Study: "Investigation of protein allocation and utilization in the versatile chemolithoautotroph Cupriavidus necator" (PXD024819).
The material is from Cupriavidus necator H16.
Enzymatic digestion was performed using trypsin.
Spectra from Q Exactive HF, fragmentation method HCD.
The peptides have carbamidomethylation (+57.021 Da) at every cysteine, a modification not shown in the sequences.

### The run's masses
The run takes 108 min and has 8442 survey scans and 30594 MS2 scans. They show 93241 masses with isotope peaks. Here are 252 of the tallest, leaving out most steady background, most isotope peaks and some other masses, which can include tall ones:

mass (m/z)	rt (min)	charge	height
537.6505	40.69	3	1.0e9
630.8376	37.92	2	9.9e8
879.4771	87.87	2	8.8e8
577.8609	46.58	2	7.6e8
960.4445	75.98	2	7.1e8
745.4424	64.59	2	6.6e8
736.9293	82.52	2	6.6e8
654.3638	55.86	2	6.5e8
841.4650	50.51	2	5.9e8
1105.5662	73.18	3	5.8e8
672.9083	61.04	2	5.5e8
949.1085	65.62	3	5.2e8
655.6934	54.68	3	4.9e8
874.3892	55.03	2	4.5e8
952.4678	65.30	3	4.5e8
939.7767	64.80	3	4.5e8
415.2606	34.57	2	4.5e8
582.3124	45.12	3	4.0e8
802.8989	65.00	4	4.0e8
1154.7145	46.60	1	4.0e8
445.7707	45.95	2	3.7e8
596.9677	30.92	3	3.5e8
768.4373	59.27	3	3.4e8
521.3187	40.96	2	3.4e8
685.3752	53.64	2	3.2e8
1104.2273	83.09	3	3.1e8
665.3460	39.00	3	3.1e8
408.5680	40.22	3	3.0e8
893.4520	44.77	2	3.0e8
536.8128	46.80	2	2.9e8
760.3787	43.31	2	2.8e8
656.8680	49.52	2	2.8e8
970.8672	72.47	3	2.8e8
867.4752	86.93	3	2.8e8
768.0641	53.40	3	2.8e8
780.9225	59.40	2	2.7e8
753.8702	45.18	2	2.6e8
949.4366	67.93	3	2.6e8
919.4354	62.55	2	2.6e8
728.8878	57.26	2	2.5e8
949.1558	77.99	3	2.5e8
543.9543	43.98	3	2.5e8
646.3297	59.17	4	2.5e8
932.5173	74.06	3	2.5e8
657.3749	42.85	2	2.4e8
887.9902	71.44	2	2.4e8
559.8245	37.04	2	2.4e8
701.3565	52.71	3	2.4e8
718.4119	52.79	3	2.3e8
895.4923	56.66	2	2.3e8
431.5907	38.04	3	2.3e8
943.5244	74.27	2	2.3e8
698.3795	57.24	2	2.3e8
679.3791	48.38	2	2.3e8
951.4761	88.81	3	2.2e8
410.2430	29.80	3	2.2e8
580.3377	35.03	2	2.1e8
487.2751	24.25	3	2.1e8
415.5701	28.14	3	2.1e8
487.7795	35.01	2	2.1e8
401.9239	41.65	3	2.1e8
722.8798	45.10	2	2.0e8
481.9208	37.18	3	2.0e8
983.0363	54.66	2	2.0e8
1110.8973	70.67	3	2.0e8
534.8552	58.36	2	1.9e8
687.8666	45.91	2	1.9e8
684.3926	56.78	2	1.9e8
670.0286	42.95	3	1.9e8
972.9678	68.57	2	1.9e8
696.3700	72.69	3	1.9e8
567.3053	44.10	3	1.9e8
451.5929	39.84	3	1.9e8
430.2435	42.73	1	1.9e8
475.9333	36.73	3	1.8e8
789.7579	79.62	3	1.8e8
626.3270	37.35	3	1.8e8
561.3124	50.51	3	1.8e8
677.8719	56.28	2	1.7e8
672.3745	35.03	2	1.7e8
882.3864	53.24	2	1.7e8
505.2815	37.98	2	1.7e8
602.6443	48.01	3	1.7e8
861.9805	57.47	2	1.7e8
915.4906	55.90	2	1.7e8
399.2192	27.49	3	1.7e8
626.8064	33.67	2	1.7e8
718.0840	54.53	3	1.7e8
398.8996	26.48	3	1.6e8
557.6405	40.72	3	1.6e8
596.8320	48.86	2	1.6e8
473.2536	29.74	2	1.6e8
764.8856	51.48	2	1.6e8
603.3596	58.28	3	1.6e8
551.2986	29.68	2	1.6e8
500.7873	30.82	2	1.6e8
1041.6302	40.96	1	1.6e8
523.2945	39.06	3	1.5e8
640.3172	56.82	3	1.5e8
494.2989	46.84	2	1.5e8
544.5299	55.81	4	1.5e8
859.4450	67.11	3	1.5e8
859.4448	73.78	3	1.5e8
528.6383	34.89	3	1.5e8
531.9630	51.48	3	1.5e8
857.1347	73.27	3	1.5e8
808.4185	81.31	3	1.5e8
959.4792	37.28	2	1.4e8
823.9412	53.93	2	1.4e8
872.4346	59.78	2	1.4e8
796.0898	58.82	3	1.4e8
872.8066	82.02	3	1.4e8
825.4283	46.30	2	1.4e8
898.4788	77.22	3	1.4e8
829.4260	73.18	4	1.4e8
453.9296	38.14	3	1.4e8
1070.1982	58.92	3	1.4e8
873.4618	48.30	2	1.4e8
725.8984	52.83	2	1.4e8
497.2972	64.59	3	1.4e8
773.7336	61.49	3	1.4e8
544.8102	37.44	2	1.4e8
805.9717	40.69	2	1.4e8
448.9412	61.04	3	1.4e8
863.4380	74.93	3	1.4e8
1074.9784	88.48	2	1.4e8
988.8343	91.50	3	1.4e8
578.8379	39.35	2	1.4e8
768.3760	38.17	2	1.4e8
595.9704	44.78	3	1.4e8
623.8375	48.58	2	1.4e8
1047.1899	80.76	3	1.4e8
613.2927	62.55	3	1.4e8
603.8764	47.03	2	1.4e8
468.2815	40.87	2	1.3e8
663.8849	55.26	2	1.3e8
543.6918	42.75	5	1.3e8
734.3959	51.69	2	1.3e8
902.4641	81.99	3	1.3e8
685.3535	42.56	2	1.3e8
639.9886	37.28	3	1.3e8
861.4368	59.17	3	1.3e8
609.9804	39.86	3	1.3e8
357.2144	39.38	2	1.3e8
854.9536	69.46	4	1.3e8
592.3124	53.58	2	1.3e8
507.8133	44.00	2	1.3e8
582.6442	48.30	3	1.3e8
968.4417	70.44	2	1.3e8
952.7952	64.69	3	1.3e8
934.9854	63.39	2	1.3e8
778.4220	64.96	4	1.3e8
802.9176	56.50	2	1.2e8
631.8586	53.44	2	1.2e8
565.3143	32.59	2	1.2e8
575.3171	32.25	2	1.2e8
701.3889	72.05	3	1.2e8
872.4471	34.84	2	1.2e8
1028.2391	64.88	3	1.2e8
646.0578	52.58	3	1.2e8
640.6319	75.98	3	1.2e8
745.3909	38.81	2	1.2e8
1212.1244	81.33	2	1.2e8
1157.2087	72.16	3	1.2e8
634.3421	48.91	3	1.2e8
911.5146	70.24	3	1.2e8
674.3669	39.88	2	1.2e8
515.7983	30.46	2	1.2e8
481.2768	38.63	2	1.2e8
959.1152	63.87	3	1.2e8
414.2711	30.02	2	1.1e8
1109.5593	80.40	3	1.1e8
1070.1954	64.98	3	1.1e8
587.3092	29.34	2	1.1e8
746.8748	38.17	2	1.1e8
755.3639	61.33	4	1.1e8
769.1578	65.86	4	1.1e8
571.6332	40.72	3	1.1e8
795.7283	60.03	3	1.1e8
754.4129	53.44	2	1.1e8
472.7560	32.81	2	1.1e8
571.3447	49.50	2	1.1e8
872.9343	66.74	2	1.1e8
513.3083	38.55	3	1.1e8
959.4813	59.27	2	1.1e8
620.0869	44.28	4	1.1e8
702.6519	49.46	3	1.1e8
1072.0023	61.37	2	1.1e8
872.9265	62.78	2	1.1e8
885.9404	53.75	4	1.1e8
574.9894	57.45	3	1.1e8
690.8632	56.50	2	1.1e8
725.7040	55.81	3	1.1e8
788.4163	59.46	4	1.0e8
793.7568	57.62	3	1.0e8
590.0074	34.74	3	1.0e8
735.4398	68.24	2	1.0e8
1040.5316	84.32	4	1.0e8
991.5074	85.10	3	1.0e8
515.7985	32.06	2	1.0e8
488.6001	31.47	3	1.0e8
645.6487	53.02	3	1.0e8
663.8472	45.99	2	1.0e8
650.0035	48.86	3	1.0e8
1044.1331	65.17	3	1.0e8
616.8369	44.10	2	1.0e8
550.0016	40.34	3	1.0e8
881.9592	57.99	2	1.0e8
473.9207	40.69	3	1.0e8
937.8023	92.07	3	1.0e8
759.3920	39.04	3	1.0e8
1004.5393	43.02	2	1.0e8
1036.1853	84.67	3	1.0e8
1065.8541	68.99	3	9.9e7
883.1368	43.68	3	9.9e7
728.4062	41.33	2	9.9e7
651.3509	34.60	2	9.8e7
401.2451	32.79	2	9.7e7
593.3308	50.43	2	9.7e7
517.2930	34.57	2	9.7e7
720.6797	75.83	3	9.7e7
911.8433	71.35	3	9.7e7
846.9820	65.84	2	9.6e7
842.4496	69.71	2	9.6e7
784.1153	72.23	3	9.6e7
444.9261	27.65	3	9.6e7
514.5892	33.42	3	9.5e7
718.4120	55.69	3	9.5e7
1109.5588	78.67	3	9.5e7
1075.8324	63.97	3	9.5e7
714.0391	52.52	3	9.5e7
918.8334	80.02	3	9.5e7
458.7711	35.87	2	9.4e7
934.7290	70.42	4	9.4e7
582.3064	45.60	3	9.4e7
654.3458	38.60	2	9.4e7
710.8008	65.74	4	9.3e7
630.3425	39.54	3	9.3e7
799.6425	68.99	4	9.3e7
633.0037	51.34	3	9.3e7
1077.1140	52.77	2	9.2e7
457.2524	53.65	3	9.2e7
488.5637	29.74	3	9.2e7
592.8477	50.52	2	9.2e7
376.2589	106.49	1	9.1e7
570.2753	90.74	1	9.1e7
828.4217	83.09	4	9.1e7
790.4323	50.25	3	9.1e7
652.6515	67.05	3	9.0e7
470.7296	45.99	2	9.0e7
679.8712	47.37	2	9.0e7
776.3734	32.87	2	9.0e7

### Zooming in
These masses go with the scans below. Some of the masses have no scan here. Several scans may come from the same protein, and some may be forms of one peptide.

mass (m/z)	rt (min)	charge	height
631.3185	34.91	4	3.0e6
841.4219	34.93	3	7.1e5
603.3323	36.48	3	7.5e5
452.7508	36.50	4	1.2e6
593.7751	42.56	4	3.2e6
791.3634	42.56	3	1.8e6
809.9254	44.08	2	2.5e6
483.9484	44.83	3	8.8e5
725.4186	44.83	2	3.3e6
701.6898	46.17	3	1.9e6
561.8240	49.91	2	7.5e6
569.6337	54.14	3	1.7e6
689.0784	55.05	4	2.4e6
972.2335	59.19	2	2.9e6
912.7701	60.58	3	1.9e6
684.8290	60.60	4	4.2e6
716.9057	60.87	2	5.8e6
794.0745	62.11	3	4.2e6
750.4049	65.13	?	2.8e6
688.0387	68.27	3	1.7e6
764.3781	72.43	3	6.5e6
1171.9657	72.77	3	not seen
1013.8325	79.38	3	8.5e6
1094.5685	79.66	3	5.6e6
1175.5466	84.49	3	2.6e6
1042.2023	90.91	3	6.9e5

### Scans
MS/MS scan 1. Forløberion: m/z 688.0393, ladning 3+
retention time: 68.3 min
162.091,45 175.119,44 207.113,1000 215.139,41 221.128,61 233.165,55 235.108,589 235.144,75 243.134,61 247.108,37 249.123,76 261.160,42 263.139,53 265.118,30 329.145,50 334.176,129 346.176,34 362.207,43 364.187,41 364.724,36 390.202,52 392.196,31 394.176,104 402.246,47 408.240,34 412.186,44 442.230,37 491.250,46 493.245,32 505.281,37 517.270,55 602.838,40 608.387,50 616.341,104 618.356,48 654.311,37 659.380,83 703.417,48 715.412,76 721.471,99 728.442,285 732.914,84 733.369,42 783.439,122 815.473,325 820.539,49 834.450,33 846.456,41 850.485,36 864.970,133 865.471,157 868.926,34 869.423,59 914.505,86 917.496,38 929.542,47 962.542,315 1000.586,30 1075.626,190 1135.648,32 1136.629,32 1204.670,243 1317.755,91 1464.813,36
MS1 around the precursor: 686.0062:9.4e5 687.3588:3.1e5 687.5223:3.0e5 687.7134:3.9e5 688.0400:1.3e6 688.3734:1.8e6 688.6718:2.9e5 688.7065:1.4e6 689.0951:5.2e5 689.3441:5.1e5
Rank 1: SFVYTFIELFSPTLNRK - confident, 99%
Protein: CysB family HTH-type transcriptional regulator (E6A55_15300, A0AAE6DH77)
Peak labels: [(728.442, "y6"), (364.724, "y6(2+)"), (815.473, "y7"), (408.240, "y7(2+)"), (962.542, "y8"), (1075.626, "y9"), (1204.670, "y10"), (602.838, "y10(2+)"), (1317.755, "y11"), (659.380, "y11(2+)"), (1464.813, "y12"), (732.914, "y12(2+)"), (783.439, "y13(2+)"), (864.970, "y14(2+)"), (914.505, "y15(2+)"), (235.108, "b2"), (334.176, "b3"), (207.113, "a2"), (215.139, "internal-TL"), (221.128, "internal-TF-CO"), (233.165, "internal-FI-CO"), (235.144, "internal-VY-CO"), (243.134, "internal-IE"), (247.108, "internal-YT-H2O"), (249.123, "internal-TF"), (261.160, "internal-FI"), (263.139, "internal-VY"), (265.118, "internal-YT"), (346.176, "internal-VYT-H2O"), (362.207, "internal-TFI"), (364.187, "internal-VYT"), (390.202, "internal-FIE"), (394.176, "internal-YTF-H2O"), (412.186, "internal-YTF"), (491.250, "internal-TFIE"), (865.471, "y14(2+) isotope")]

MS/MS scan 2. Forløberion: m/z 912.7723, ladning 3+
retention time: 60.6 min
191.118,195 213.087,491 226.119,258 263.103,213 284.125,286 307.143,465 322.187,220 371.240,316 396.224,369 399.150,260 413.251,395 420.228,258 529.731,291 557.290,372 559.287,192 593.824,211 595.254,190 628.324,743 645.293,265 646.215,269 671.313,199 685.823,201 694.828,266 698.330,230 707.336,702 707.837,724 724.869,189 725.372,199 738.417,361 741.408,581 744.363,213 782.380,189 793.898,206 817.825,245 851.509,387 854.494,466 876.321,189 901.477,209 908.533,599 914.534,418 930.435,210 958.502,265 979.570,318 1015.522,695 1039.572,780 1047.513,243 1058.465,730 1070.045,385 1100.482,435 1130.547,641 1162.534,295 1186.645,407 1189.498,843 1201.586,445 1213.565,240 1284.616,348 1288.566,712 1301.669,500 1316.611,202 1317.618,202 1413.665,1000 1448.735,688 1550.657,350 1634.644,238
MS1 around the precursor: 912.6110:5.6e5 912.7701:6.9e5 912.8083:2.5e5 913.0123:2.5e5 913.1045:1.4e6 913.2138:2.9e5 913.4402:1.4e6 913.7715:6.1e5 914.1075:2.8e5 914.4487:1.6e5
Rank 1: KVGQPDCGTDMVFDFGQLIAHICK - confident, 99%
Protein: 2-Oxopent-4-enoate hydratase (mhpD2, Q0KFC6)
Peak labels: [(307.143, "y2"), (420.228, "y3"), (557.290, "y4"), (628.324, "y5"), (741.408, "y6"), (854.494, "y7"), (1039.572, "y9"), (1186.645, "y10"), (593.824, "y10(2+)"), (1301.669, "y11"), (1448.735, "y12"), (724.869, "y12(2+)"), (1162.534, "y20(2+)"), (413.251, "b4"), (1058.465, "b10"), (529.731, "b10(2+)"), (1189.498, "b11"), (595.254, "b11(2+)"), (1288.566, "b12"), (1550.657, "b14"), (396.224, "b4-NH3"), (213.087, "internal-PD"), (226.119, "internal-QP"), (263.103, "internal-FD"), (322.187, "internal-IAH"), (646.215, "internal-PDCGTD"), (725.372, "y12(2+) isotope")]

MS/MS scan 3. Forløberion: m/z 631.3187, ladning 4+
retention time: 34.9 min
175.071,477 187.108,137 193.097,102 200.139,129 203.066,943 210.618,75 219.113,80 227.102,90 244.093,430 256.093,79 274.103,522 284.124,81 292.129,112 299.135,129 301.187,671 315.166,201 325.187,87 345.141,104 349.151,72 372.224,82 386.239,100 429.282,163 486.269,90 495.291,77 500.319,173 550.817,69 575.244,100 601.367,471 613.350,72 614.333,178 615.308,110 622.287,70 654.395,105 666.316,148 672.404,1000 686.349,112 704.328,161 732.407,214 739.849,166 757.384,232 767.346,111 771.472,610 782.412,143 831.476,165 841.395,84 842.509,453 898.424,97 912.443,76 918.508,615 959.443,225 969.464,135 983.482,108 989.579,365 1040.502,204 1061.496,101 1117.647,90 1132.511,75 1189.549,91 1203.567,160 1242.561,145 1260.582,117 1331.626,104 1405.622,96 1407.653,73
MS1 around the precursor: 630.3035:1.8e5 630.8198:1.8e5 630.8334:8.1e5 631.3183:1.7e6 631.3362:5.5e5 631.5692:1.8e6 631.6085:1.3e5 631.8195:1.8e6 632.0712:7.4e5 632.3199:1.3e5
Rank 1: SDAAELRTDPEGYQFAVATAKPGK - confident, 99%
Protein: Lipopolysaccharide export system protein LptA (lptA, Q0KEN2)
Peak labels: [(301.187, "y3"), (429.282, "y4"), (500.319, "y5"), (601.367, "y6"), (672.404, "y7"), (771.472, "y8"), (386.239, "y8(2+)"), (842.509, "y9"), (989.579, "y10"), (495.291, "y10(2+)"), (782.412, "y15(2+)"), (203.066, "b2"), (274.103, "b3"), (345.141, "b4"), (959.443, "b9"), (1242.561, "b12"), (1405.622, "b13"), (767.346, "b14(2+)"), (187.108, "y2-NH3"), (654.395, "y7-H2O"), (256.093, "b3-H2O"), (175.071, "a2"), (200.139, "internal-AK"), (219.113, "internal-FA"), (227.102, "internal-PE"), (284.124, "internal-PEG"), (292.129, "internal-YQ"), (349.151, "internal-GYQ"), (372.224, "internal-ATAK"), (486.269, "internal-LRTD"), (575.244, "internal-PEGYQ")]

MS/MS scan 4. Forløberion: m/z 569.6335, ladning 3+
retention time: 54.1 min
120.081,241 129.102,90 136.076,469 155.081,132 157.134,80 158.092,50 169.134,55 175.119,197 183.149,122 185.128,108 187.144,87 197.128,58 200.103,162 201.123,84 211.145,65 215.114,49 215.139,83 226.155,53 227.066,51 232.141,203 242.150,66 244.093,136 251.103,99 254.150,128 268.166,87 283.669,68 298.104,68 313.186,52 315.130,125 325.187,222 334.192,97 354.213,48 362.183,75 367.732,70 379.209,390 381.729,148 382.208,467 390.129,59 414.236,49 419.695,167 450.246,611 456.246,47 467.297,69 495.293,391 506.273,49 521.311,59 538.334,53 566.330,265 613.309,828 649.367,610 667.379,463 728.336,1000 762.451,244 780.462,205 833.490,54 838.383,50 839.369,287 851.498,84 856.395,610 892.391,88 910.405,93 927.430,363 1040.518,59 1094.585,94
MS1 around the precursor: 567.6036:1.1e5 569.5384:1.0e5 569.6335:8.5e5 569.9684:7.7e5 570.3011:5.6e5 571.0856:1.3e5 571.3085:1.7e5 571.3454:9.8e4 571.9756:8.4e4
Rank 1: no reliable match

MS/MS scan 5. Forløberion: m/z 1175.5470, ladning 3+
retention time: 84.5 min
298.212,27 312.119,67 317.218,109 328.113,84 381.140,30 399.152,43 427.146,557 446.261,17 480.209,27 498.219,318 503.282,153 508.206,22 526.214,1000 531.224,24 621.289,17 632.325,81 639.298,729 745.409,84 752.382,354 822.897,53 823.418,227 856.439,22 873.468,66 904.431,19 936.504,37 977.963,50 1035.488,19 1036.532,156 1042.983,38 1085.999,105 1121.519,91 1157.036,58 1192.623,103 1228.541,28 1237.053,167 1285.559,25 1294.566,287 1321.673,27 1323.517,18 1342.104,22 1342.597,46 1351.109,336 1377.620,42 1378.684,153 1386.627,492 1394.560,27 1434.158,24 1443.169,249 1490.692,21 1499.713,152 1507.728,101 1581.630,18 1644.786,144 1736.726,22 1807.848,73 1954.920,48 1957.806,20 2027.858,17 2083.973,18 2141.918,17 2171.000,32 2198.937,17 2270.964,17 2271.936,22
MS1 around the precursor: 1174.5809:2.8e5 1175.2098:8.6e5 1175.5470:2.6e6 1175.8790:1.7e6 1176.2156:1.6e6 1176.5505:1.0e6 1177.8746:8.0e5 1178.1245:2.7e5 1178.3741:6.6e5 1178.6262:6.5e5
Rank 1: unknown

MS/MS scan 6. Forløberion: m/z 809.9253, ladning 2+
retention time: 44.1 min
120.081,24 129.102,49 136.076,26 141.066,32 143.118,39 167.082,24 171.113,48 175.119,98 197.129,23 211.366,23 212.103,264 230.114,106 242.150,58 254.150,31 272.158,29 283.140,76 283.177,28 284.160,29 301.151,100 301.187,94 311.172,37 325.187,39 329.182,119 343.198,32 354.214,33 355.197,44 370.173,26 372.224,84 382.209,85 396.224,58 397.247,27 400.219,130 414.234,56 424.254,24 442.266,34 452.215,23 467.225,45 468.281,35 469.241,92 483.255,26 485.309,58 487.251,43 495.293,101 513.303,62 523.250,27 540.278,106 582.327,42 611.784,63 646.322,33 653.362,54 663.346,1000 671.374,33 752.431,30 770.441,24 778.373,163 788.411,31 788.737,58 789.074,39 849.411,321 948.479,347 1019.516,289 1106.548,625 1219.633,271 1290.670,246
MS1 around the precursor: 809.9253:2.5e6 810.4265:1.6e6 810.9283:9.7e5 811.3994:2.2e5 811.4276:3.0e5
Rank 1: GTAVALSAVADPVYER - confident, 99%
Protein: Alpha/beta hydrolase (E6A55_29475, A0AAE5ZKF4)
Peak labels: [(175.119, "y1"), (467.225, "y3"), (663.346, "y5"), (778.373, "y6"), (849.411, "y7"), (948.479, "y8"), (1019.516, "y9"), (1106.548, "y10"), (1219.633, "y11"), (1290.670, "y12"), (230.114, "b3"), (329.182, "b4"), (400.219, "b5"), (513.303, "b6"), (671.374, "b8"), (770.441, "b9"), (646.322, "y5-NH3"), (141.066, "b2-H2O"), (212.103, "b3-H2O"), (311.172, "b4-H2O"), (382.209, "b5-H2O"), (495.293, "b6-H2O"), (582.327, "b7-H2O"), (653.362, "b8-H2O"), (752.431, "b9-H2O"), (301.187, "a4"), (372.224, "a5"), (485.309, "a6"), (143.118, "internal-AV-CO"), (171.113, "internal-AV"), (197.129, "internal-PV"), (242.150, "internal-AVA"), (343.198, "internal-TAVA"), (136.076, "imm. Y")]

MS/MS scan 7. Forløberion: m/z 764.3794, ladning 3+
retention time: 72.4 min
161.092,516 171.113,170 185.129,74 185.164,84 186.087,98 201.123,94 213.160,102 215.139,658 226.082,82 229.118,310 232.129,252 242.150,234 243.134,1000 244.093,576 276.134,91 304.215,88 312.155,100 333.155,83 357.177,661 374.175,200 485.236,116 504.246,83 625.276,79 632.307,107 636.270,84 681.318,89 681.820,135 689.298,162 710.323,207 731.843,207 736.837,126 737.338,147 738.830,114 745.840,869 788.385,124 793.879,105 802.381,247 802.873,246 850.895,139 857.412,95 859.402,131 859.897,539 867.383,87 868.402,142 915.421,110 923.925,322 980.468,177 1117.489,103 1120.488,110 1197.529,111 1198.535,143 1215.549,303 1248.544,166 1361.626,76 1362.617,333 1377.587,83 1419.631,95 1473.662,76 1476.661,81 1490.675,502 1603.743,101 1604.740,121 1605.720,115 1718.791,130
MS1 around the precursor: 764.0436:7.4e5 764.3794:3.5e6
Rank 1: IEMFDAQGHSVFGAIDQLVAAA with an M+1 precursor - confident, 99%
Protein: 2-Oxopent-4-enoate hydratase (mhpD2, Q0KFC6)
Peak labels: [(161.092, "y2"), (232.129, "y3"), (243.134, "b2"), (374.175, "b3"), (636.270, "b5"), (1215.549, "b11"), (1362.617, "b12"), (1419.631, "b13"), (710.323, "b13(2+)"), (1490.675, "b14"), (745.840, "b14(2+)"), (802.381, "b15(2+)"), (1718.791, "b16"), (859.897, "b16(2+)"), (923.925, "b17(2+)"), (980.468, "b18(2+)"), (689.298, "b6-H2O"), (1197.529, "b11-H2O"), (736.837, "b14-H2O(2+)"), (850.895, "b16-H2O(2+)"), (215.139, "a2"), (171.113, "internal-VA"), (185.129, "internal-AI"), (185.164, "internal-LV-CO"), (186.087, "internal-QG"), (201.123, "internal-ID-CO"), (213.160, "internal-LV"), (229.118, "internal-ID"), (242.150, "internal-QL"), (244.093, "internal-DQ"), (276.134, "internal-FGA"), (357.177, "internal-IDQ"), (737.338, "b14-H2O(2+) isotope"), (1198.535, "b11-H2O isotope")]

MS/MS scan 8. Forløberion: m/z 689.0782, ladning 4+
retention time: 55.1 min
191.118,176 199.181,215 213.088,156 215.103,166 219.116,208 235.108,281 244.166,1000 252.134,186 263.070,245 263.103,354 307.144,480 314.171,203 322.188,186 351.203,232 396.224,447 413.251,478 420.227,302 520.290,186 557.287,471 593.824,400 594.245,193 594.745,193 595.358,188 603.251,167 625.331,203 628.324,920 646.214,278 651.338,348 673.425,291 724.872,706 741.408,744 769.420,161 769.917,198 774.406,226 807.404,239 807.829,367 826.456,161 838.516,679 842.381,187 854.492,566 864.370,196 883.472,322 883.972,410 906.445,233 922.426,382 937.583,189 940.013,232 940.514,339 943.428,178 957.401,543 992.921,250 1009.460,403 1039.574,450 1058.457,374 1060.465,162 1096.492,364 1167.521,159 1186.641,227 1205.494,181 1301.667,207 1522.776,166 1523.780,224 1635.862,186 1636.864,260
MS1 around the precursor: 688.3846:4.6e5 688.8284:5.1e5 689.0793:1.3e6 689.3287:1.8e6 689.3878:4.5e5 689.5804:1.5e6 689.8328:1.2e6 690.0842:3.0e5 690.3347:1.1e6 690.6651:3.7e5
Rank 1: KVGQPDCGTDM[+15.9949]VFDFGQLIAHICK with an M+1 precursor - confident, 99%
Protein: 2-Oxopent-4-enoate hydratase (mhpD2, Q0KFC6)
Peak labels: [(307.144, "y2"), (420.227, "y3"), (557.287, "y4"), (628.324, "y5"), (741.408, "y6"), (854.492, "y7"), (1039.574, "y9"), (520.290, "y9(2+)"), (1186.641, "y10"), (593.824, "y10(2+)"), (1301.667, "y11"), (651.338, "y11(2+)"), (724.872, "y12(2+)"), (774.406, "y13(2+)"), (413.251, "b4"), (625.331, "b6"), (842.381, "b8"), (943.428, "b9"), (1058.457, "b10"), (1205.494, "b11"), (603.251, "b11(2+)"), (594.245, "b11-H2O(2+)"), (213.088, "internal-PD"), (235.108, "internal-FD-CO"), (263.070, "internal-DM[+15.9949]"), (263.103, "internal-FD"), (322.188, "internal-IAH"), (646.214, "internal-PDCGTD"), (594.745, "b11-H2O(2+) isotope")]

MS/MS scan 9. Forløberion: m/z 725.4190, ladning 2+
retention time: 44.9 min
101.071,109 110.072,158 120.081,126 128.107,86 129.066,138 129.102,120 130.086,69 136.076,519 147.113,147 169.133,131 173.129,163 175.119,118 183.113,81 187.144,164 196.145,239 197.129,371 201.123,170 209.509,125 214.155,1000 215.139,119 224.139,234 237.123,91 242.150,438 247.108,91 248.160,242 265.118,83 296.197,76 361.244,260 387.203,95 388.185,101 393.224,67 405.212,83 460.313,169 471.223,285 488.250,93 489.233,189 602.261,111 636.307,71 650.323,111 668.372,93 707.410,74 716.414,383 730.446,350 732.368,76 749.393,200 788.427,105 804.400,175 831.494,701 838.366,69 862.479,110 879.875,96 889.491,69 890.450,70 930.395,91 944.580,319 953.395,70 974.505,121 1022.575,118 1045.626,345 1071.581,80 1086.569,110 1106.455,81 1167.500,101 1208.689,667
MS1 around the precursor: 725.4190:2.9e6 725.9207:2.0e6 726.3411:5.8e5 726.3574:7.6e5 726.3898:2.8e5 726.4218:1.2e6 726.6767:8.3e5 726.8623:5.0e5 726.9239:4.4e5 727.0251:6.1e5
Rank 1: QIYTLTGNVVLTK - confident, 99%
Protein: Lipopolysaccharide export system protein LptA (lptA, Q0KEN2)
Peak labels: [(147.113, "y1"), (248.160, "y2"), (361.244, "y3"), (460.313, "y4"), (730.446, "y7"), (831.494, "y8"), (944.580, "y9"), (1045.626, "y10"), (1208.689, "y11"), (242.150, "b2"), (405.212, "b3"), (129.102, "y1-H2O"), (130.086, "y1-NH3"), (224.139, "b2-H2O"), (387.203, "b3-H2O"), (388.185, "b3-NH3"), (488.250, "b4-H2O"), (489.233, "b4-NH3"), (1071.581, "b10-H2O"), (101.071, "a1"), (214.155, "a2"), (716.414, "p-H2O(2+)"), (187.144, "internal-TL-CO"), (197.129, "internal-TL-H2O"), (215.139, "internal-TL"), (237.123, "internal-YT-CO"), (247.108, "internal-YT-H2O"), (265.118, "internal-YT"), (136.076, "imm. Y")]
Likely also present: HAGEIAAVIVEPVAGNM[+15.9949]NLVR/3 at m/z 726.06, with y1 175.119, b7 650.323, b8 749.393, b9 862.479, y8 890.450, y10 1086.569

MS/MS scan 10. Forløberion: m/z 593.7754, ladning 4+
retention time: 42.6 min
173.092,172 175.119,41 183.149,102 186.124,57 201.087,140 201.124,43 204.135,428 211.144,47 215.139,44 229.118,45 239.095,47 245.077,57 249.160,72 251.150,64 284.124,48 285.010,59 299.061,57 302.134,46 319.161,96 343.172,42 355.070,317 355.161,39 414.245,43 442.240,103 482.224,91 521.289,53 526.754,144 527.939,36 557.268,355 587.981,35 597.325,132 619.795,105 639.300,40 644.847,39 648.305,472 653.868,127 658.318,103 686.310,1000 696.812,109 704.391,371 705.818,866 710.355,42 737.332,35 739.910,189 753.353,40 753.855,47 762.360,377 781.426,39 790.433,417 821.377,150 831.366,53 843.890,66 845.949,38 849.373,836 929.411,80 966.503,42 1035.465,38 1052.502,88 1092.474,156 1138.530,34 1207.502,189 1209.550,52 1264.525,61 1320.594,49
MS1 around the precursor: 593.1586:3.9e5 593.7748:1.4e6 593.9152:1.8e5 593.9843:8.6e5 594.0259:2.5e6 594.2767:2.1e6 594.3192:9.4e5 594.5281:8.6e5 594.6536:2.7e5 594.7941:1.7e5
Rank 1: REGVDEYIDGWGDRIEYDGK - confident, 99%
Protein: Lipopolysaccharide export system protein LptA (lptA, Q0KEN2)
Peak labels: [(204.135, "y2"), (319.161, "y3"), (482.224, "y4"), (1052.502, "y9"), (526.754, "y9(2+)"), (619.795, "y10(2+)"), (648.305, "y11(2+)"), (705.818, "y12(2+)"), (762.360, "y13(2+)"), (843.890, "y14(2+)"), (343.172, "b3"), (442.240, "b4"), (557.268, "b5"), (686.310, "b6"), (849.373, "b7"), (1320.594, "b11"), (186.124, "y2-H2O"), (302.134, "y3-NH3"), (1035.465, "y9-NH3"), (639.300, "y11-H2O(2+)"), (696.812, "y12-H2O(2+)"), (753.353, "y13-H2O(2+)"), (831.366, "b7-H2O"), (414.245, "a4"), (658.318, "a6"), (821.377, "a7"), (201.124, "internal-ID-CO"), (229.118, "internal-ID"), (245.077, "internal-DE"), (753.855, "y13-H2O(2+) isotope")]

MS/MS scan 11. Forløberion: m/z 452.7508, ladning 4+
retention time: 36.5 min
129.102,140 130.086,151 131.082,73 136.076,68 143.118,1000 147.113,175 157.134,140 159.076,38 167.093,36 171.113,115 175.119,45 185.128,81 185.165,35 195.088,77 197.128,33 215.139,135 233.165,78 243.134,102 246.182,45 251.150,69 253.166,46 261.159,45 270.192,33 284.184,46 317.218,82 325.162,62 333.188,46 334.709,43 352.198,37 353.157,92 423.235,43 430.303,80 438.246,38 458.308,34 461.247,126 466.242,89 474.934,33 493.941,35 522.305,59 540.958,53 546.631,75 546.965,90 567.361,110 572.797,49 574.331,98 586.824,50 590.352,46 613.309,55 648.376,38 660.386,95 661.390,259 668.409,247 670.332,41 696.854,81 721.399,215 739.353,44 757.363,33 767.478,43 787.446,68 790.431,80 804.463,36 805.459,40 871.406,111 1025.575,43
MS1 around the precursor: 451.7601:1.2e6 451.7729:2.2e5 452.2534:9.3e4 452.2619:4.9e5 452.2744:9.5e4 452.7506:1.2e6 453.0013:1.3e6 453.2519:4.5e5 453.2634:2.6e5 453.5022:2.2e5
Rank 1: GISAGHLFGSNVTHLAVK - confident, 99%
Protein: CysB family HTH-type transcriptional regulator (E6A55_15300, A0AAE6DH77)
Peak labels: [(147.113, "y1"), (246.182, "y2"), (317.218, "y3"), (430.303, "y4"), (567.361, "y5"), (284.184, "y5(2+)"), (668.409, "y6"), (334.709, "y6(2+)"), (767.478, "y7"), (1025.575, "y10"), (586.824, "y11(2+)"), (474.934, "y13(3+)"), (493.941, "y14(3+)"), (546.631, "y16(3+)"), (171.113, "b2"), (129.102, "y1-H2O"), (130.086, "y1-NH3"), (143.118, "a2"), (131.082, "internal-SA-CO"), (157.134, "internal-LA-CO"), (159.076, "internal-SA"), (167.093, "internal-GH-CO"), (185.128, "internal-LA"), (195.088, "internal-GH"), (233.165, "internal-LF-CO"), (251.150, "internal-HL"), (261.159, "internal-LF"), (352.198, "internal-THL"), (353.157, "internal-SAGH"), (423.235, "internal-THLA"), (546.965, "y16(3+) isotope")]

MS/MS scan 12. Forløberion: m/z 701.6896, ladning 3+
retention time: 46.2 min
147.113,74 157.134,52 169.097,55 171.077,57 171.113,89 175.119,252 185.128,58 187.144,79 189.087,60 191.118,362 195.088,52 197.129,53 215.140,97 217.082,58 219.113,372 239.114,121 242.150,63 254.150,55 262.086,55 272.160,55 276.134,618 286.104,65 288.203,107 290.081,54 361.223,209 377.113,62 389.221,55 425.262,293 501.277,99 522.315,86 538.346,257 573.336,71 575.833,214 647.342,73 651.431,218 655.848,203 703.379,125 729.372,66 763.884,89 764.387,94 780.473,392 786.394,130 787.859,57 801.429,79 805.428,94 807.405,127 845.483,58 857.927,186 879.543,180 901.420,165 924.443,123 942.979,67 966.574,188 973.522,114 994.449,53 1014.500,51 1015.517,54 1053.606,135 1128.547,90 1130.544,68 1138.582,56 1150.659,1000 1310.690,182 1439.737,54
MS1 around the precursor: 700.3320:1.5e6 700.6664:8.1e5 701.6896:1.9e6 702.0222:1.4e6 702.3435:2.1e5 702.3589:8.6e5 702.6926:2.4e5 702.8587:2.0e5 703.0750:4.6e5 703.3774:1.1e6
Rank 1: FAGLTSSECPSSVEIIHLR - confident, 99%
Protein: Alpha/beta hydrolase (E6A55_29475, A0AAE5ZKF4)
Peak labels: [(175.119, "y1"), (288.203, "y2"), (425.262, "y3"), (538.346, "y4"), (651.431, "y5"), (780.473, "y6"), (879.543, "y7"), (966.574, "y8"), (1053.606, "y9"), (1150.659, "y10"), (575.833, "y10(2+)"), (1310.690, "y11"), (655.848, "y11(2+)"), (1439.737, "y12"), (763.884, "y13(2+)"), (807.405, "y14(2+)"), (857.927, "y15(2+)"), (942.979, "y17(2+)"), (219.113, "b2"), (276.134, "b3"), (389.221, "b4"), (647.342, "y11-NH3(2+)"), (191.118, "a2"), (361.223, "a4"), (171.077, "internal-TS-H2O"), (171.113, "internal-GL"), (187.144, "internal-LT-CO"), (189.087, "internal-TS"), (197.129, "internal-LT-H2O"), (215.140, "internal-LT"), (217.082, "internal-SE"), (242.150, "internal-AGL"), (254.150, "internal-GLT-H2O"), (262.086, "internal-EC-CO"), (272.160, "internal-GLT"), (290.081, "internal-EC"), (377.113, "internal-SEC"), (764.387, "y13(2+) isotope")]
Likely also present: AIRDCDLGLNPATMGEVIR/3 at m/z 701.02, with b2 185.128, y5 573.336, y7 805.428, b8 901.420, b9 1014.500, b10 1128.547

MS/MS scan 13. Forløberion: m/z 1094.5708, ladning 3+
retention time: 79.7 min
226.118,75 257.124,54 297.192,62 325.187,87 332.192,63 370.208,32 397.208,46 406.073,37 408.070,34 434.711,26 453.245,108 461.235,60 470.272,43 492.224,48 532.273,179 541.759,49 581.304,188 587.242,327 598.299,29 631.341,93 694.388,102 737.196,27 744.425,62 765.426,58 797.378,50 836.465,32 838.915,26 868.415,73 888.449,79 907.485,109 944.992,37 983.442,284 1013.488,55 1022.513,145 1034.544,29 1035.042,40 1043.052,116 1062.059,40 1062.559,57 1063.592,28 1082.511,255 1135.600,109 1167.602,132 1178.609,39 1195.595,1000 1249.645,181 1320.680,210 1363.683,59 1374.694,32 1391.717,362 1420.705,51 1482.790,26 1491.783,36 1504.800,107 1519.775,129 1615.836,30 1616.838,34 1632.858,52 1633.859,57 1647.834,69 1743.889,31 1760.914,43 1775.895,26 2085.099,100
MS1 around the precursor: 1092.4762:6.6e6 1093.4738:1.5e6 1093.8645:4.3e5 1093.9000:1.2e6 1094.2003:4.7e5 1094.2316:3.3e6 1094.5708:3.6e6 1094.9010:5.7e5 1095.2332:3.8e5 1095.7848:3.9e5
Rank 1: RDEADPLADVIPAGVQQIAANLDYLVAENAK with an M+2 precursor - confident, 99%
Protein: Predicted methyltransferase (H16_A2574, Q0K8L4)
Peak labels: [(332.192, "y3"), (461.235, "y4"), (532.273, "y5"), (631.341, "y6"), (744.425, "y7"), (907.485, "y8"), (1022.513, "y9"), (1135.600, "y10"), (1249.645, "y11"), (1320.680, "y12"), (1391.717, "y13"), (1504.800, "y14"), (1632.858, "y15"), (1760.914, "y16"), (2085.099, "y20"), (1043.052, "y20(2+)"), (587.242, "b5"), (797.378, "b7"), (868.415, "b8"), (434.711, "b8(2+)"), (983.442, "b9"), (492.224, "b9(2+)"), (1082.511, "b10"), (541.759, "b10(2+)"), (1195.595, "b11"), (598.299, "b11(2+)"), (1363.683, "b13"), (1420.705, "b14"), (1519.775, "b15"), (1647.834, "b16"), (1775.895, "b17"), (888.449, "b17(2+)"), (944.992, "b18(2+)"), (1615.836, "y15-NH3"), (1743.889, "y16-NH3"), (1034.544, "y20-NH3(2+)"), (1167.602, "a11"), (1491.783, "a15"), (226.118, "internal-PAG"), (257.124, "internal-QQ"), (325.187, "internal-PAGV"), (370.208, "internal-QQI"), (397.208, "internal-ADPL"), (453.245, "internal-PAGVQ"), (581.304, "internal-PAGVQQ"), (1035.042, "y20-NH3(2+) isotope"), (1616.838, "y15-NH3 isotope"), (1633.859, "y15 isotope")]

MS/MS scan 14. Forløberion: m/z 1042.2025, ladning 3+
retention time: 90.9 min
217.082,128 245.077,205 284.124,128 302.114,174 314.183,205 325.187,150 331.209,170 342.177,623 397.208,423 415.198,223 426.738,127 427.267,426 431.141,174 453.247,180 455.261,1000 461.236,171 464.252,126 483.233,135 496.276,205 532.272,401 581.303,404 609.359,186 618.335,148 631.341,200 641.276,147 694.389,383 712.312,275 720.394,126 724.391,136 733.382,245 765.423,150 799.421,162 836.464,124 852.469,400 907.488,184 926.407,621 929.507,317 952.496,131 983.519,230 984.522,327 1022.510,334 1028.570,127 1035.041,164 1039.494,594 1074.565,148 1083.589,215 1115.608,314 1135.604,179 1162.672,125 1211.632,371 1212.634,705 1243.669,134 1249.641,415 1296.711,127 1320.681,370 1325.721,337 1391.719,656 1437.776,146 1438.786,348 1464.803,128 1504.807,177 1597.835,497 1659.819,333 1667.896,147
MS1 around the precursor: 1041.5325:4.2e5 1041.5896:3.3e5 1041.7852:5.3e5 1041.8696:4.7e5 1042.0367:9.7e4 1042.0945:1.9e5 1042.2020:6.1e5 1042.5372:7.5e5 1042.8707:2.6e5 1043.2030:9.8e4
Rank 1: DEADPLADVIPAGVQQIAANLDYLVAENAK with an M+1 precursor - confident, 99%
Protein: Predicted methyltransferase (H16_A2574, Q0K8L4)
Peak labels: [(461.236, "y4"), (532.272, "y5"), (631.341, "y6"), (907.488, "y8"), (1022.510, "y9"), (1135.604, "y10"), (1249.641, "y11"), (1320.681, "y12"), (1391.719, "y13"), (1504.807, "y14"), (245.077, "b2"), (431.141, "b4"), (641.276, "b6"), (712.312, "b7"), (926.407, "b9"), (1039.494, "b10"), (314.183, "y3-H2O"), (217.082, "a2"), (284.124, "internal-ADP"), (325.187, "internal-PAGV"), (397.208, "internal-ADPL"), (453.247, "internal-PAGVQ"), (496.276, "internal-PLADV"), (581.303, "internal-PAGVQQ"), (609.359, "internal-PLADVI")]

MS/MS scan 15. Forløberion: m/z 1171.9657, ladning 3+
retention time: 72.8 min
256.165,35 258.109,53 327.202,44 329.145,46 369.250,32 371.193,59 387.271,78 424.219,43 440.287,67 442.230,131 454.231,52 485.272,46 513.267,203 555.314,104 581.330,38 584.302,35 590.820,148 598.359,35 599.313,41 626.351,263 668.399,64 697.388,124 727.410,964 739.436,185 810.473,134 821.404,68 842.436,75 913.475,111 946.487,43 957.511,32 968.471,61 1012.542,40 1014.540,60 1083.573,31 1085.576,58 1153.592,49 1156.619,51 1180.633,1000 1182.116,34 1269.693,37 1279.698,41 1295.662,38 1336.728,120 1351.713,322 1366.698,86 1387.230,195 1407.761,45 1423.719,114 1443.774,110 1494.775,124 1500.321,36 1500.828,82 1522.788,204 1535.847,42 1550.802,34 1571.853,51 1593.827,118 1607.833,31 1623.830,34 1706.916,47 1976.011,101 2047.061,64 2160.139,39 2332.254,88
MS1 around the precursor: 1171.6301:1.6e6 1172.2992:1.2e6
Rank 1: ADALAALLAPLEAGRDGGLLSEAGVPAVADPGADLVR with an M+2 precursor - confident, 99%
Protein: Predicted methyltransferase (H16_A2574, Q0K8L4)
Peak labels: [(387.271, "y3"), (727.410, "y7"), (842.436, "y8"), (913.475, "y9"), (1012.542, "y10"), (1083.573, "y11"), (1180.633, "y12"), (590.820, "y12(2+)"), (1279.698, "y13"), (1336.728, "y14"), (1407.761, "y15"), (1623.830, "y17"), (1182.116, "y25(2+)"), (1351.713, "y28(2+)"), (1387.230, "y29(2+)"), (1443.774, "y30(2+)"), (1500.321, "y31(2+)"), (258.109, "b3"), (371.193, "b4"), (442.230, "b5"), (513.267, "b6"), (626.351, "b7"), (739.436, "b8"), (810.473, "b9"), (2332.254, "b25"), (485.272, "y4-NH3"), (424.219, "b5-H2O"), (598.359, "a7"), (256.165, "internal-ALA"), (327.202, "internal-ALAA"), (369.250, "internal-LAAL"), (454.231, "internal-PAVAD"), (1500.828, "y31(2+) isotope")]

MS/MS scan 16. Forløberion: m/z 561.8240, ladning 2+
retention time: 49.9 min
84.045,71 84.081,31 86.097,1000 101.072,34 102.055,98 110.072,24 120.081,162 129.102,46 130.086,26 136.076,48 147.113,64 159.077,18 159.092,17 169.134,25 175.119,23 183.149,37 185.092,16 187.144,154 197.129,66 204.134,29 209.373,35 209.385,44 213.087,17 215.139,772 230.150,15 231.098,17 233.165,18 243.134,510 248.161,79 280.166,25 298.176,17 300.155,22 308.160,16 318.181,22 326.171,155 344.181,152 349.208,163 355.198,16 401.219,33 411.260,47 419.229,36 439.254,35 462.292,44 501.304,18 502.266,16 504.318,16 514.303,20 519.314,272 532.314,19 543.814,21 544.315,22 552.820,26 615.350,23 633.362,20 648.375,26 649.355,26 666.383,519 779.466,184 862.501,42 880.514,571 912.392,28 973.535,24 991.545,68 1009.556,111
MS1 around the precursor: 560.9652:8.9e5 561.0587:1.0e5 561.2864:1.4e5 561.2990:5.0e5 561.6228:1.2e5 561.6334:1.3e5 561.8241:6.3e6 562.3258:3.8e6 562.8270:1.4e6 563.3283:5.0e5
Rank 1: TIEITAAYLK - fairly confident, 85%
Protein: Acyl-CoA dehydrogenase (BJN34_32855, A0A1U9V1J2)
Peak labels: [(147.113, "y1"), (666.383, "y6"), (779.466, "y7"), (215.139, "b2"), (344.181, "b3"), (129.102, "y1-H2O"), (130.086, "y1-NH3"), (648.375, "y6-H2O"), (649.355, "y6-NH3"), (197.129, "b2-H2O"), (326.171, "b3-H2O"), (439.254, "b4-H2O"), (187.144, "a2"), (552.820, "p-H2O(2+)"), (243.134, "internal-IE"), (419.229, "internal-AAYL"), (84.045, "imm. E-H2O"), (84.081, "imm. K-NH3"), (86.097, "imm. L/I"), (102.055, "imm. E"), (136.076, "imm. Y")]

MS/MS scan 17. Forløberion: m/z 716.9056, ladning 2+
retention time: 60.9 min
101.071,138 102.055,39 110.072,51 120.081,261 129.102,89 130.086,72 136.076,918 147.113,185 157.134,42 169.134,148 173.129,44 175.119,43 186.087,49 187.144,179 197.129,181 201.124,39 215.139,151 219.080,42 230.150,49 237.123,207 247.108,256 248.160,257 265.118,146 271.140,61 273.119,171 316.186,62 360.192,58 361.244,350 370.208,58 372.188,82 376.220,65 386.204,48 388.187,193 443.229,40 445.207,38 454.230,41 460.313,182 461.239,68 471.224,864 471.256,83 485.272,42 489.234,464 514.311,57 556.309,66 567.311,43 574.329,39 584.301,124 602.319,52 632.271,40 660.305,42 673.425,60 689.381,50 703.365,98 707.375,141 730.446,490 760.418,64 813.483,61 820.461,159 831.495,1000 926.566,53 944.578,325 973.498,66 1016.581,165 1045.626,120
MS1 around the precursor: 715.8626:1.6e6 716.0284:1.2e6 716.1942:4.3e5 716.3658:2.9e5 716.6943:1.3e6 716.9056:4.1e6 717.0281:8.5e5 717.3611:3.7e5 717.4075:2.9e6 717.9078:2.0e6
Against scan 9, the neutral mass is about 17.03 Da lighter. Shared peaks include that scan's y1, y2, y3, y4, y7, y8, y9 and y10. Shifted by that mass: scan 9's b3 to 388.187.
Rank 1: [-17.0265]-QIYTLTGNVVLTK - confident, 99%
Protein: Lipopolysaccharide export system protein LptA (lptA, Q0KEN2)
Peak labels: [(147.113, "y1"), (248.160, "y2"), (361.244, "y3"), (460.313, "y4"), (673.425, "y6"), (730.446, "y7"), (831.495, "y8"), (944.578, "y9"), (1045.626, "y10"), (388.187, "b3"), (489.234, "b4"), (602.319, "b5"), (703.365, "b6"), (973.498, "b9"), (129.102, "y1-H2O"), (130.086, "y1-NH3"), (230.150, "y2-H2O"), (813.483, "y8-H2O"), (926.566, "y9-H2O"), (514.311, "y10-H2O(2+)"), (471.224, "b4-H2O"), (197.129, "a2"), (360.192, "a3"), (461.239, "a4"), (187.144, "internal-TL-CO"), (215.139, "internal-TL"), (237.123, "internal-YT-CO"), (247.108, "internal-YT-H2O"), (265.118, "internal-YT"), (271.140, "internal-GNV"), (316.186, "internal-TLT"), (370.208, "internal-GNVV"), (372.188, "internal-TGNV"), (101.071, "imm. Q"), (136.076, "imm. Y")]
Likely also present: SGQIDAM[+15.9949]ANLDPVISMLTQK/3 at m/z 716.69, with b3 273.119, y3 376.220, b4 386.204, y6 707.375, y7 820.461, y9 1016.581

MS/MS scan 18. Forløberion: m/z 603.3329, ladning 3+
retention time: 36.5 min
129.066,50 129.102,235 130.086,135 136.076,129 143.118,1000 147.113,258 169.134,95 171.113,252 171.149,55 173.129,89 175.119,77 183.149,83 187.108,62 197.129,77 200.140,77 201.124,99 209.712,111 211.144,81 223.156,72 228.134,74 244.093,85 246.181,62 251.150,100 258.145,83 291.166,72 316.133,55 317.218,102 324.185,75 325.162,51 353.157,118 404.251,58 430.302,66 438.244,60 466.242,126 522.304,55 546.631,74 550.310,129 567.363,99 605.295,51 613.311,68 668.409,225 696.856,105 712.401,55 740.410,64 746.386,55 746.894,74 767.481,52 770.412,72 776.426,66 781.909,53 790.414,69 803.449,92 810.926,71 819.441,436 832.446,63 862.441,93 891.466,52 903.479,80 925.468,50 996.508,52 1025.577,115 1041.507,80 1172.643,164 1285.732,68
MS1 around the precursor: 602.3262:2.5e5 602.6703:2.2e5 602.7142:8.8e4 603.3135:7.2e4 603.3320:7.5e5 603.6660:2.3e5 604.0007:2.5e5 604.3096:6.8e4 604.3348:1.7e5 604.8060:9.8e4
Same neutral mass as scan 11, in a different charge state and at about the same time. Shared peaks include that scan's y2, y3, y4, y5, y6, y7, y10 and y16(3+).
Rank 1: GISAGHLFGSNVTHLAVK - confident, 99%
Protein: CysB family HTH-type transcriptional regulator (E6A55_15300, A0AAE6DH77)
Peak labels: [(147.113, "y1"), (246.181, "y2"), (317.218, "y3"), (430.302, "y4"), (567.363, "y5"), (668.409, "y6"), (767.481, "y7"), (1025.577, "y10"), (1172.643, "y11"), (1285.732, "y12"), (740.410, "y14(2+)"), (819.441, "y16(2+)"), (546.631, "y16(3+)"), (171.113, "b2"), (258.145, "b3"), (1041.507, "b11"), (746.386, "b15(2+)"), (781.909, "b16(2+)"), (129.102, "y1-H2O"), (130.086, "y1-NH3"), (810.926, "y16-NH3(2+)"), (143.118, "a2"), (129.066, "internal-AG"), (173.129, "internal-IS-CO"), (201.124, "internal-IS"), (223.156, "internal-HL-CO"), (251.150, "internal-HL"), (353.157, "internal-SAGH"), (746.894, "b15(2+) isotope")]

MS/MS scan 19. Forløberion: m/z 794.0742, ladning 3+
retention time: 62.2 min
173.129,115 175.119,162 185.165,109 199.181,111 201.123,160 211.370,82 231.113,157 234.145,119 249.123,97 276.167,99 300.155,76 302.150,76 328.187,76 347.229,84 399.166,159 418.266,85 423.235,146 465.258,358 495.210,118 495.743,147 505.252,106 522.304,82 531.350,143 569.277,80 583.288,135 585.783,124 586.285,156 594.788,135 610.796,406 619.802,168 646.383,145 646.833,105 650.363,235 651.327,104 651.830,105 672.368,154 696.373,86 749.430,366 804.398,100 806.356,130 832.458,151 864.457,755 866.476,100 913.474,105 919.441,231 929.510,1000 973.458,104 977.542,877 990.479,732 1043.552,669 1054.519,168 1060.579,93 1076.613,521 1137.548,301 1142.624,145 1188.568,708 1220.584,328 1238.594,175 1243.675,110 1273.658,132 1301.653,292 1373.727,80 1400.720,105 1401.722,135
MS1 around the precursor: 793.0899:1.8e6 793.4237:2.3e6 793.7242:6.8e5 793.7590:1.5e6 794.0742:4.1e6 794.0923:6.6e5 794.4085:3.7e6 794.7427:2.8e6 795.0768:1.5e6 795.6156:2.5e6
Rank 1: WGNHPVDLAFTVNPWDLALSK - confident, 99%
Protein: Alpha/beta hydrolase (E6A55_29475, A0AAE5ZKF4)
Peak labels: [(234.145, "y2"), (347.229, "y3"), (418.266, "y4"), (531.350, "y5"), (646.383, "y6"), (832.458, "y7"), (929.510, "y8"), (465.258, "y8(2+)"), (1043.552, "y9"), (1142.624, "y10"), (1243.675, "y11"), (495.210, "b4"), (806.356, "b7"), (919.441, "b8"), (990.479, "b9"), (495.743, "b9(2+)"), (1137.548, "b10"), (569.277, "b10(2+)"), (1238.594, "b11"), (619.802, "b11(2+)"), (201.123, "y4-NH3(2+)"), (973.458, "b9-NH3"), (1220.584, "b11-H2O"), (610.796, "b11-H2O(2+)"), (231.113, "internal-FT-H2O"), (249.123, "internal-FT"), (300.155, "internal-DLA"), (328.187, "internal-VDL"), (399.166, "internal-PWD"), (583.288, "internal-PWDLA"), (696.373, "internal-PWDLAL")]

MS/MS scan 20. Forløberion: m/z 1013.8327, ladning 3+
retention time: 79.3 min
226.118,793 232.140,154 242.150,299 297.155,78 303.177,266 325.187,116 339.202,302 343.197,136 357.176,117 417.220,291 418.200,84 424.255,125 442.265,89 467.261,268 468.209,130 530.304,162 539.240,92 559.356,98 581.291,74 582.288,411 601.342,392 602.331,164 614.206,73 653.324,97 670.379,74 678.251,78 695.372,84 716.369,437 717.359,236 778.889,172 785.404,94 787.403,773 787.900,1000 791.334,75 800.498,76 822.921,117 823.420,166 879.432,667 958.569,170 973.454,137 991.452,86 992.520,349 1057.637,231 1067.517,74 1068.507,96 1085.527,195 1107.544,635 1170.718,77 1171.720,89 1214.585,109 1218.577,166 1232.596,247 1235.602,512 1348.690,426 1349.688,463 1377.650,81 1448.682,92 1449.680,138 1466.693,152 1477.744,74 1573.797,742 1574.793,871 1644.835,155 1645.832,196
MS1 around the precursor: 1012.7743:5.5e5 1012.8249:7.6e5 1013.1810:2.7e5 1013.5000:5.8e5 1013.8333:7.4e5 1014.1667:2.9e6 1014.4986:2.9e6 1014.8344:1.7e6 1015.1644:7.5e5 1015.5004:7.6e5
Rank 1: LQTVLDDWNFYAPQLQDLYDALNAGR - confident, 99%
Protein: 2-Oxopent-4-enoate hydratase (mhpD2, Q0KFC6)
Peak labels: [(232.140, "y2"), (303.177, "y3"), (417.220, "y4"), (530.304, "y5"), (601.342, "y6"), (716.369, "y7"), (879.432, "y8"), (992.520, "y9"), (1107.544, "y10"), (1235.602, "y11"), (1348.690, "y12"), (1573.797, "y14"), (787.403, "y14(2+)"), (1644.835, "y15"), (822.921, "y15(2+)"), (242.150, "b2"), (343.197, "b3"), (442.265, "b4"), (670.379, "b6"), (785.404, "b7"), (1085.527, "b9"), (1232.596, "b10"), (1466.693, "b12"), (1218.577, "y11-NH3"), (778.889, "y14-NH3(2+)"), (325.187, "b3-H2O"), (424.255, "b4-H2O"), (1067.517, "b9-H2O"), (1068.507, "b9-NH3"), (1214.585, "b10-H2O"), (1377.650, "b11-H2O"), (1448.682, "b12-H2O"), (1449.680, "b12-NH3"), (226.118, "internal-PQ"), (297.155, "internal-APQ"), (339.202, "internal-PQL"), (357.176, "internal-LQD"), (467.261, "internal-PQLQ"), (582.288, "internal-PQLQD"), (695.372, "internal-PQLQDL"), (787.900, "y14(2+) isotope"), (823.420, "y15(2+) isotope"), (1349.688, "y12 isotope"), (1574.793, "y14 isotope"), (1645.832, "y15 isotope")]

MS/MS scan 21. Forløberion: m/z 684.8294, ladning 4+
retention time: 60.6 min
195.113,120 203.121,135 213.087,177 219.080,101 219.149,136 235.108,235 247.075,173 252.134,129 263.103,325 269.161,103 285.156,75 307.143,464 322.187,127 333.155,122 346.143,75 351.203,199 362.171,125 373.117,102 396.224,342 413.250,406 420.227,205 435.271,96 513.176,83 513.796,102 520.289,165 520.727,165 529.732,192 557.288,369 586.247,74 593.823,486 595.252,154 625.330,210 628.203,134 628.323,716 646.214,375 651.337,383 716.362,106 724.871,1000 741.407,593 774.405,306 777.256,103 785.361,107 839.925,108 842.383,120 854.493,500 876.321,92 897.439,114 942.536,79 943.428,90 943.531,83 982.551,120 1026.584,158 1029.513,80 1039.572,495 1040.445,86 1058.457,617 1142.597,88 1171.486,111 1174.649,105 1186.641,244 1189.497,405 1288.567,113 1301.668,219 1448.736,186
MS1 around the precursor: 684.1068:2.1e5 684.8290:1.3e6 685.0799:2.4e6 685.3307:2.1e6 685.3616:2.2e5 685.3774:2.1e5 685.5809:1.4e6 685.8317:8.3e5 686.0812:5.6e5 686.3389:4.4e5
The same neutral mass as scan 2, at another charge and at about the same time. Recurring here: scan 2's y6, y7, y9, y10, y10(2+), y11, y12 and y12(2+).
Rank 1: KVGQPDCGTDMVFDFGQLIAHICK - confident, 99%
Protein: 2-Oxopent-4-enoate hydratase (mhpD2, Q0KFC6)
Peak labels: [(307.143, "y2"), (420.227, "y3"), (557.288, "y4"), (628.323, "y5"), (741.407, "y6"), (854.493, "y7"), (982.551, "y8"), (1039.572, "y9"), (520.289, "y9(2+)"), (1186.641, "y10"), (593.823, "y10(2+)"), (1301.668, "y11"), (651.337, "y11(2+)"), (1448.736, "y12"), (724.871, "y12(2+)"), (774.405, "y13(2+)"), (839.925, "y14(2+)"), (897.439, "y15(2+)"), (413.250, "b4"), (625.330, "b6"), (785.361, "b7"), (842.383, "b8"), (943.428, "b9"), (1058.457, "b10"), (529.732, "b10(2+)"), (1189.497, "b11"), (595.252, "b11(2+)"), (1288.567, "b12"), (716.362, "y12-NH3(2+)"), (1040.445, "b10-H2O"), (520.727, "b10-H2O(2+)"), (1171.486, "b11-H2O"), (586.247, "b11-H2O(2+)"), (213.087, "internal-PD"), (219.080, "internal-DM-CO"), (235.108, "internal-FD-CO"), (247.075, "internal-DM"), (263.103, "internal-FD"), (285.156, "internal-VGQ"), (322.187, "internal-IAH"), (333.155, "internal-FGQ"), (346.143, "internal-DMV"), (362.171, "internal-VFD"), (373.117, "internal-PDC"), (435.271, "internal-LIAH"), (646.214, "internal-PDCGTD")]

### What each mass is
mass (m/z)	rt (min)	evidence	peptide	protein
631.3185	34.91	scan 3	SDAAELRTDPEGYQFAVATAKPGK	lptA
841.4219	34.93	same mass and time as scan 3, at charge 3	SDAAELRTDPEGYQFAVATAKPGK	lptA
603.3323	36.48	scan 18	GISAGHLFGSNVTHLAVK	CysB family HTH-type transcriptional regulator (A0AAE6DH77)
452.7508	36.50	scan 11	GISAGHLFGSNVTHLAVK	CysB family HTH-type transcriptional regulator (A0AAE6DH77)
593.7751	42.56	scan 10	REGVDEYIDGWGDRIEYDGK	lptA
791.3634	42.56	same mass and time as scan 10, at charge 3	REGVDEYIDGWGDRIEYDGK	lptA
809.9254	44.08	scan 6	GTAVALSAVADPVYER	Alpha/beta hydrolase (A0AAE5ZKF4)
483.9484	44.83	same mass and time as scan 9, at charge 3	QIYTLTGNVVLTK	lptA
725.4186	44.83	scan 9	QIYTLTGNVVLTK	lptA
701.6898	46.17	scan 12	FAGLTSSECPSSVEIIHLR	Alpha/beta hydrolase (A0AAE5ZKF4)
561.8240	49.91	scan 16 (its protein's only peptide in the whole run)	TIEITAAYLK	Acyl-CoA dehydrogenase (A0A1U9V1J2) (rests on one peptide)
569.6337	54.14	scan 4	no label	-
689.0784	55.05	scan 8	KVGQPDCGTDM[+15.9949]VFDFGQLIAHICK with an M+1 precursor	mhpD2
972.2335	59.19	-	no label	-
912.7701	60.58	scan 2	KVGQPDCGTDMVFDFGQLIAHICK	mhpD2
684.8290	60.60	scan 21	KVGQPDCGTDMVFDFGQLIAHICK	mhpD2
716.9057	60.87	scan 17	[-17.0265]-QIYTLTGNVVLTK	lptA
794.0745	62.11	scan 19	WGNHPVDLAFTVNPWDLALSK	Alpha/beta hydrolase (A0AAE5ZKF4)
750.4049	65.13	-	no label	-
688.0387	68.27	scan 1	SFVYTFIELFSPTLNRK	CysB family HTH-type transcriptional regulator (A0AAE6DH77)
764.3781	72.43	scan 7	IEMFDAQGHSVFGAIDQLVAAA with an M+1 precursor	mhpD2
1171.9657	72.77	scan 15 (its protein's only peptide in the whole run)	ADALAALLAPLEAGRDGGLLSEAGVPAVADPGADLVR with an M+2 precursor	Predicted methyltransferase (Q0K8L4) (rests on one peptide)
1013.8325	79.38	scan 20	LQTVLDDWNFYAPQLQDLYDALNAGR	mhpD2
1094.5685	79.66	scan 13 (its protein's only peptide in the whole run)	RDEADPLADVIPAGVQQIAANLDYLVAENAK with an M+2 precursor	Predicted methyltransferase (Q0K8L4) (rests on one peptide)
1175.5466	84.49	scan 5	no label	-
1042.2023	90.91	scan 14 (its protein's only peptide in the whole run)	DEADPLADVIPAGVQQIAANLDYLVAENAK with an M+1 precursor	Predicted methyltransferase (Q0K8L4) (rests on one peptide)

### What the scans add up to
- Scans 1, 11 and 18: 2 peptides of CysB family HTH-type transcriptional regulator (E6A55_15300, A0AAE6DH77). These scans cover residues 258-275 and 282-298 of its 313 residues.
- Scans 2, 7, 8, 20 and 21: 3 peptides of 2-Oxopent-4-enoate hydratase (mhpD2, Q0KFC6). These scans cover residues 35-60, 228-251 and 305-326 of its 326 residues.
- Scans 3, 9, 10 and 17: 3 peptides of Lipopolysaccharide export system protein LptA (lptA, Q0KEN2). These scans cover residues 56-68, 75-98 and 106-125 of its 216 residues.
- Scans 6, 12 and 19: 3 peptides of Alpha/beta hydrolase (E6A55_29475, A0AAE5ZKF4). These scans cover residues 208-223, 266-286 and 350-368 of its 371 residues.
- Scans 13, 14 and 15: 3 peptides of Predicted methyltransferase (H16_A2574, Q0K8L4). These scans cover residues 15-45 and 78-114 of its 243 residues.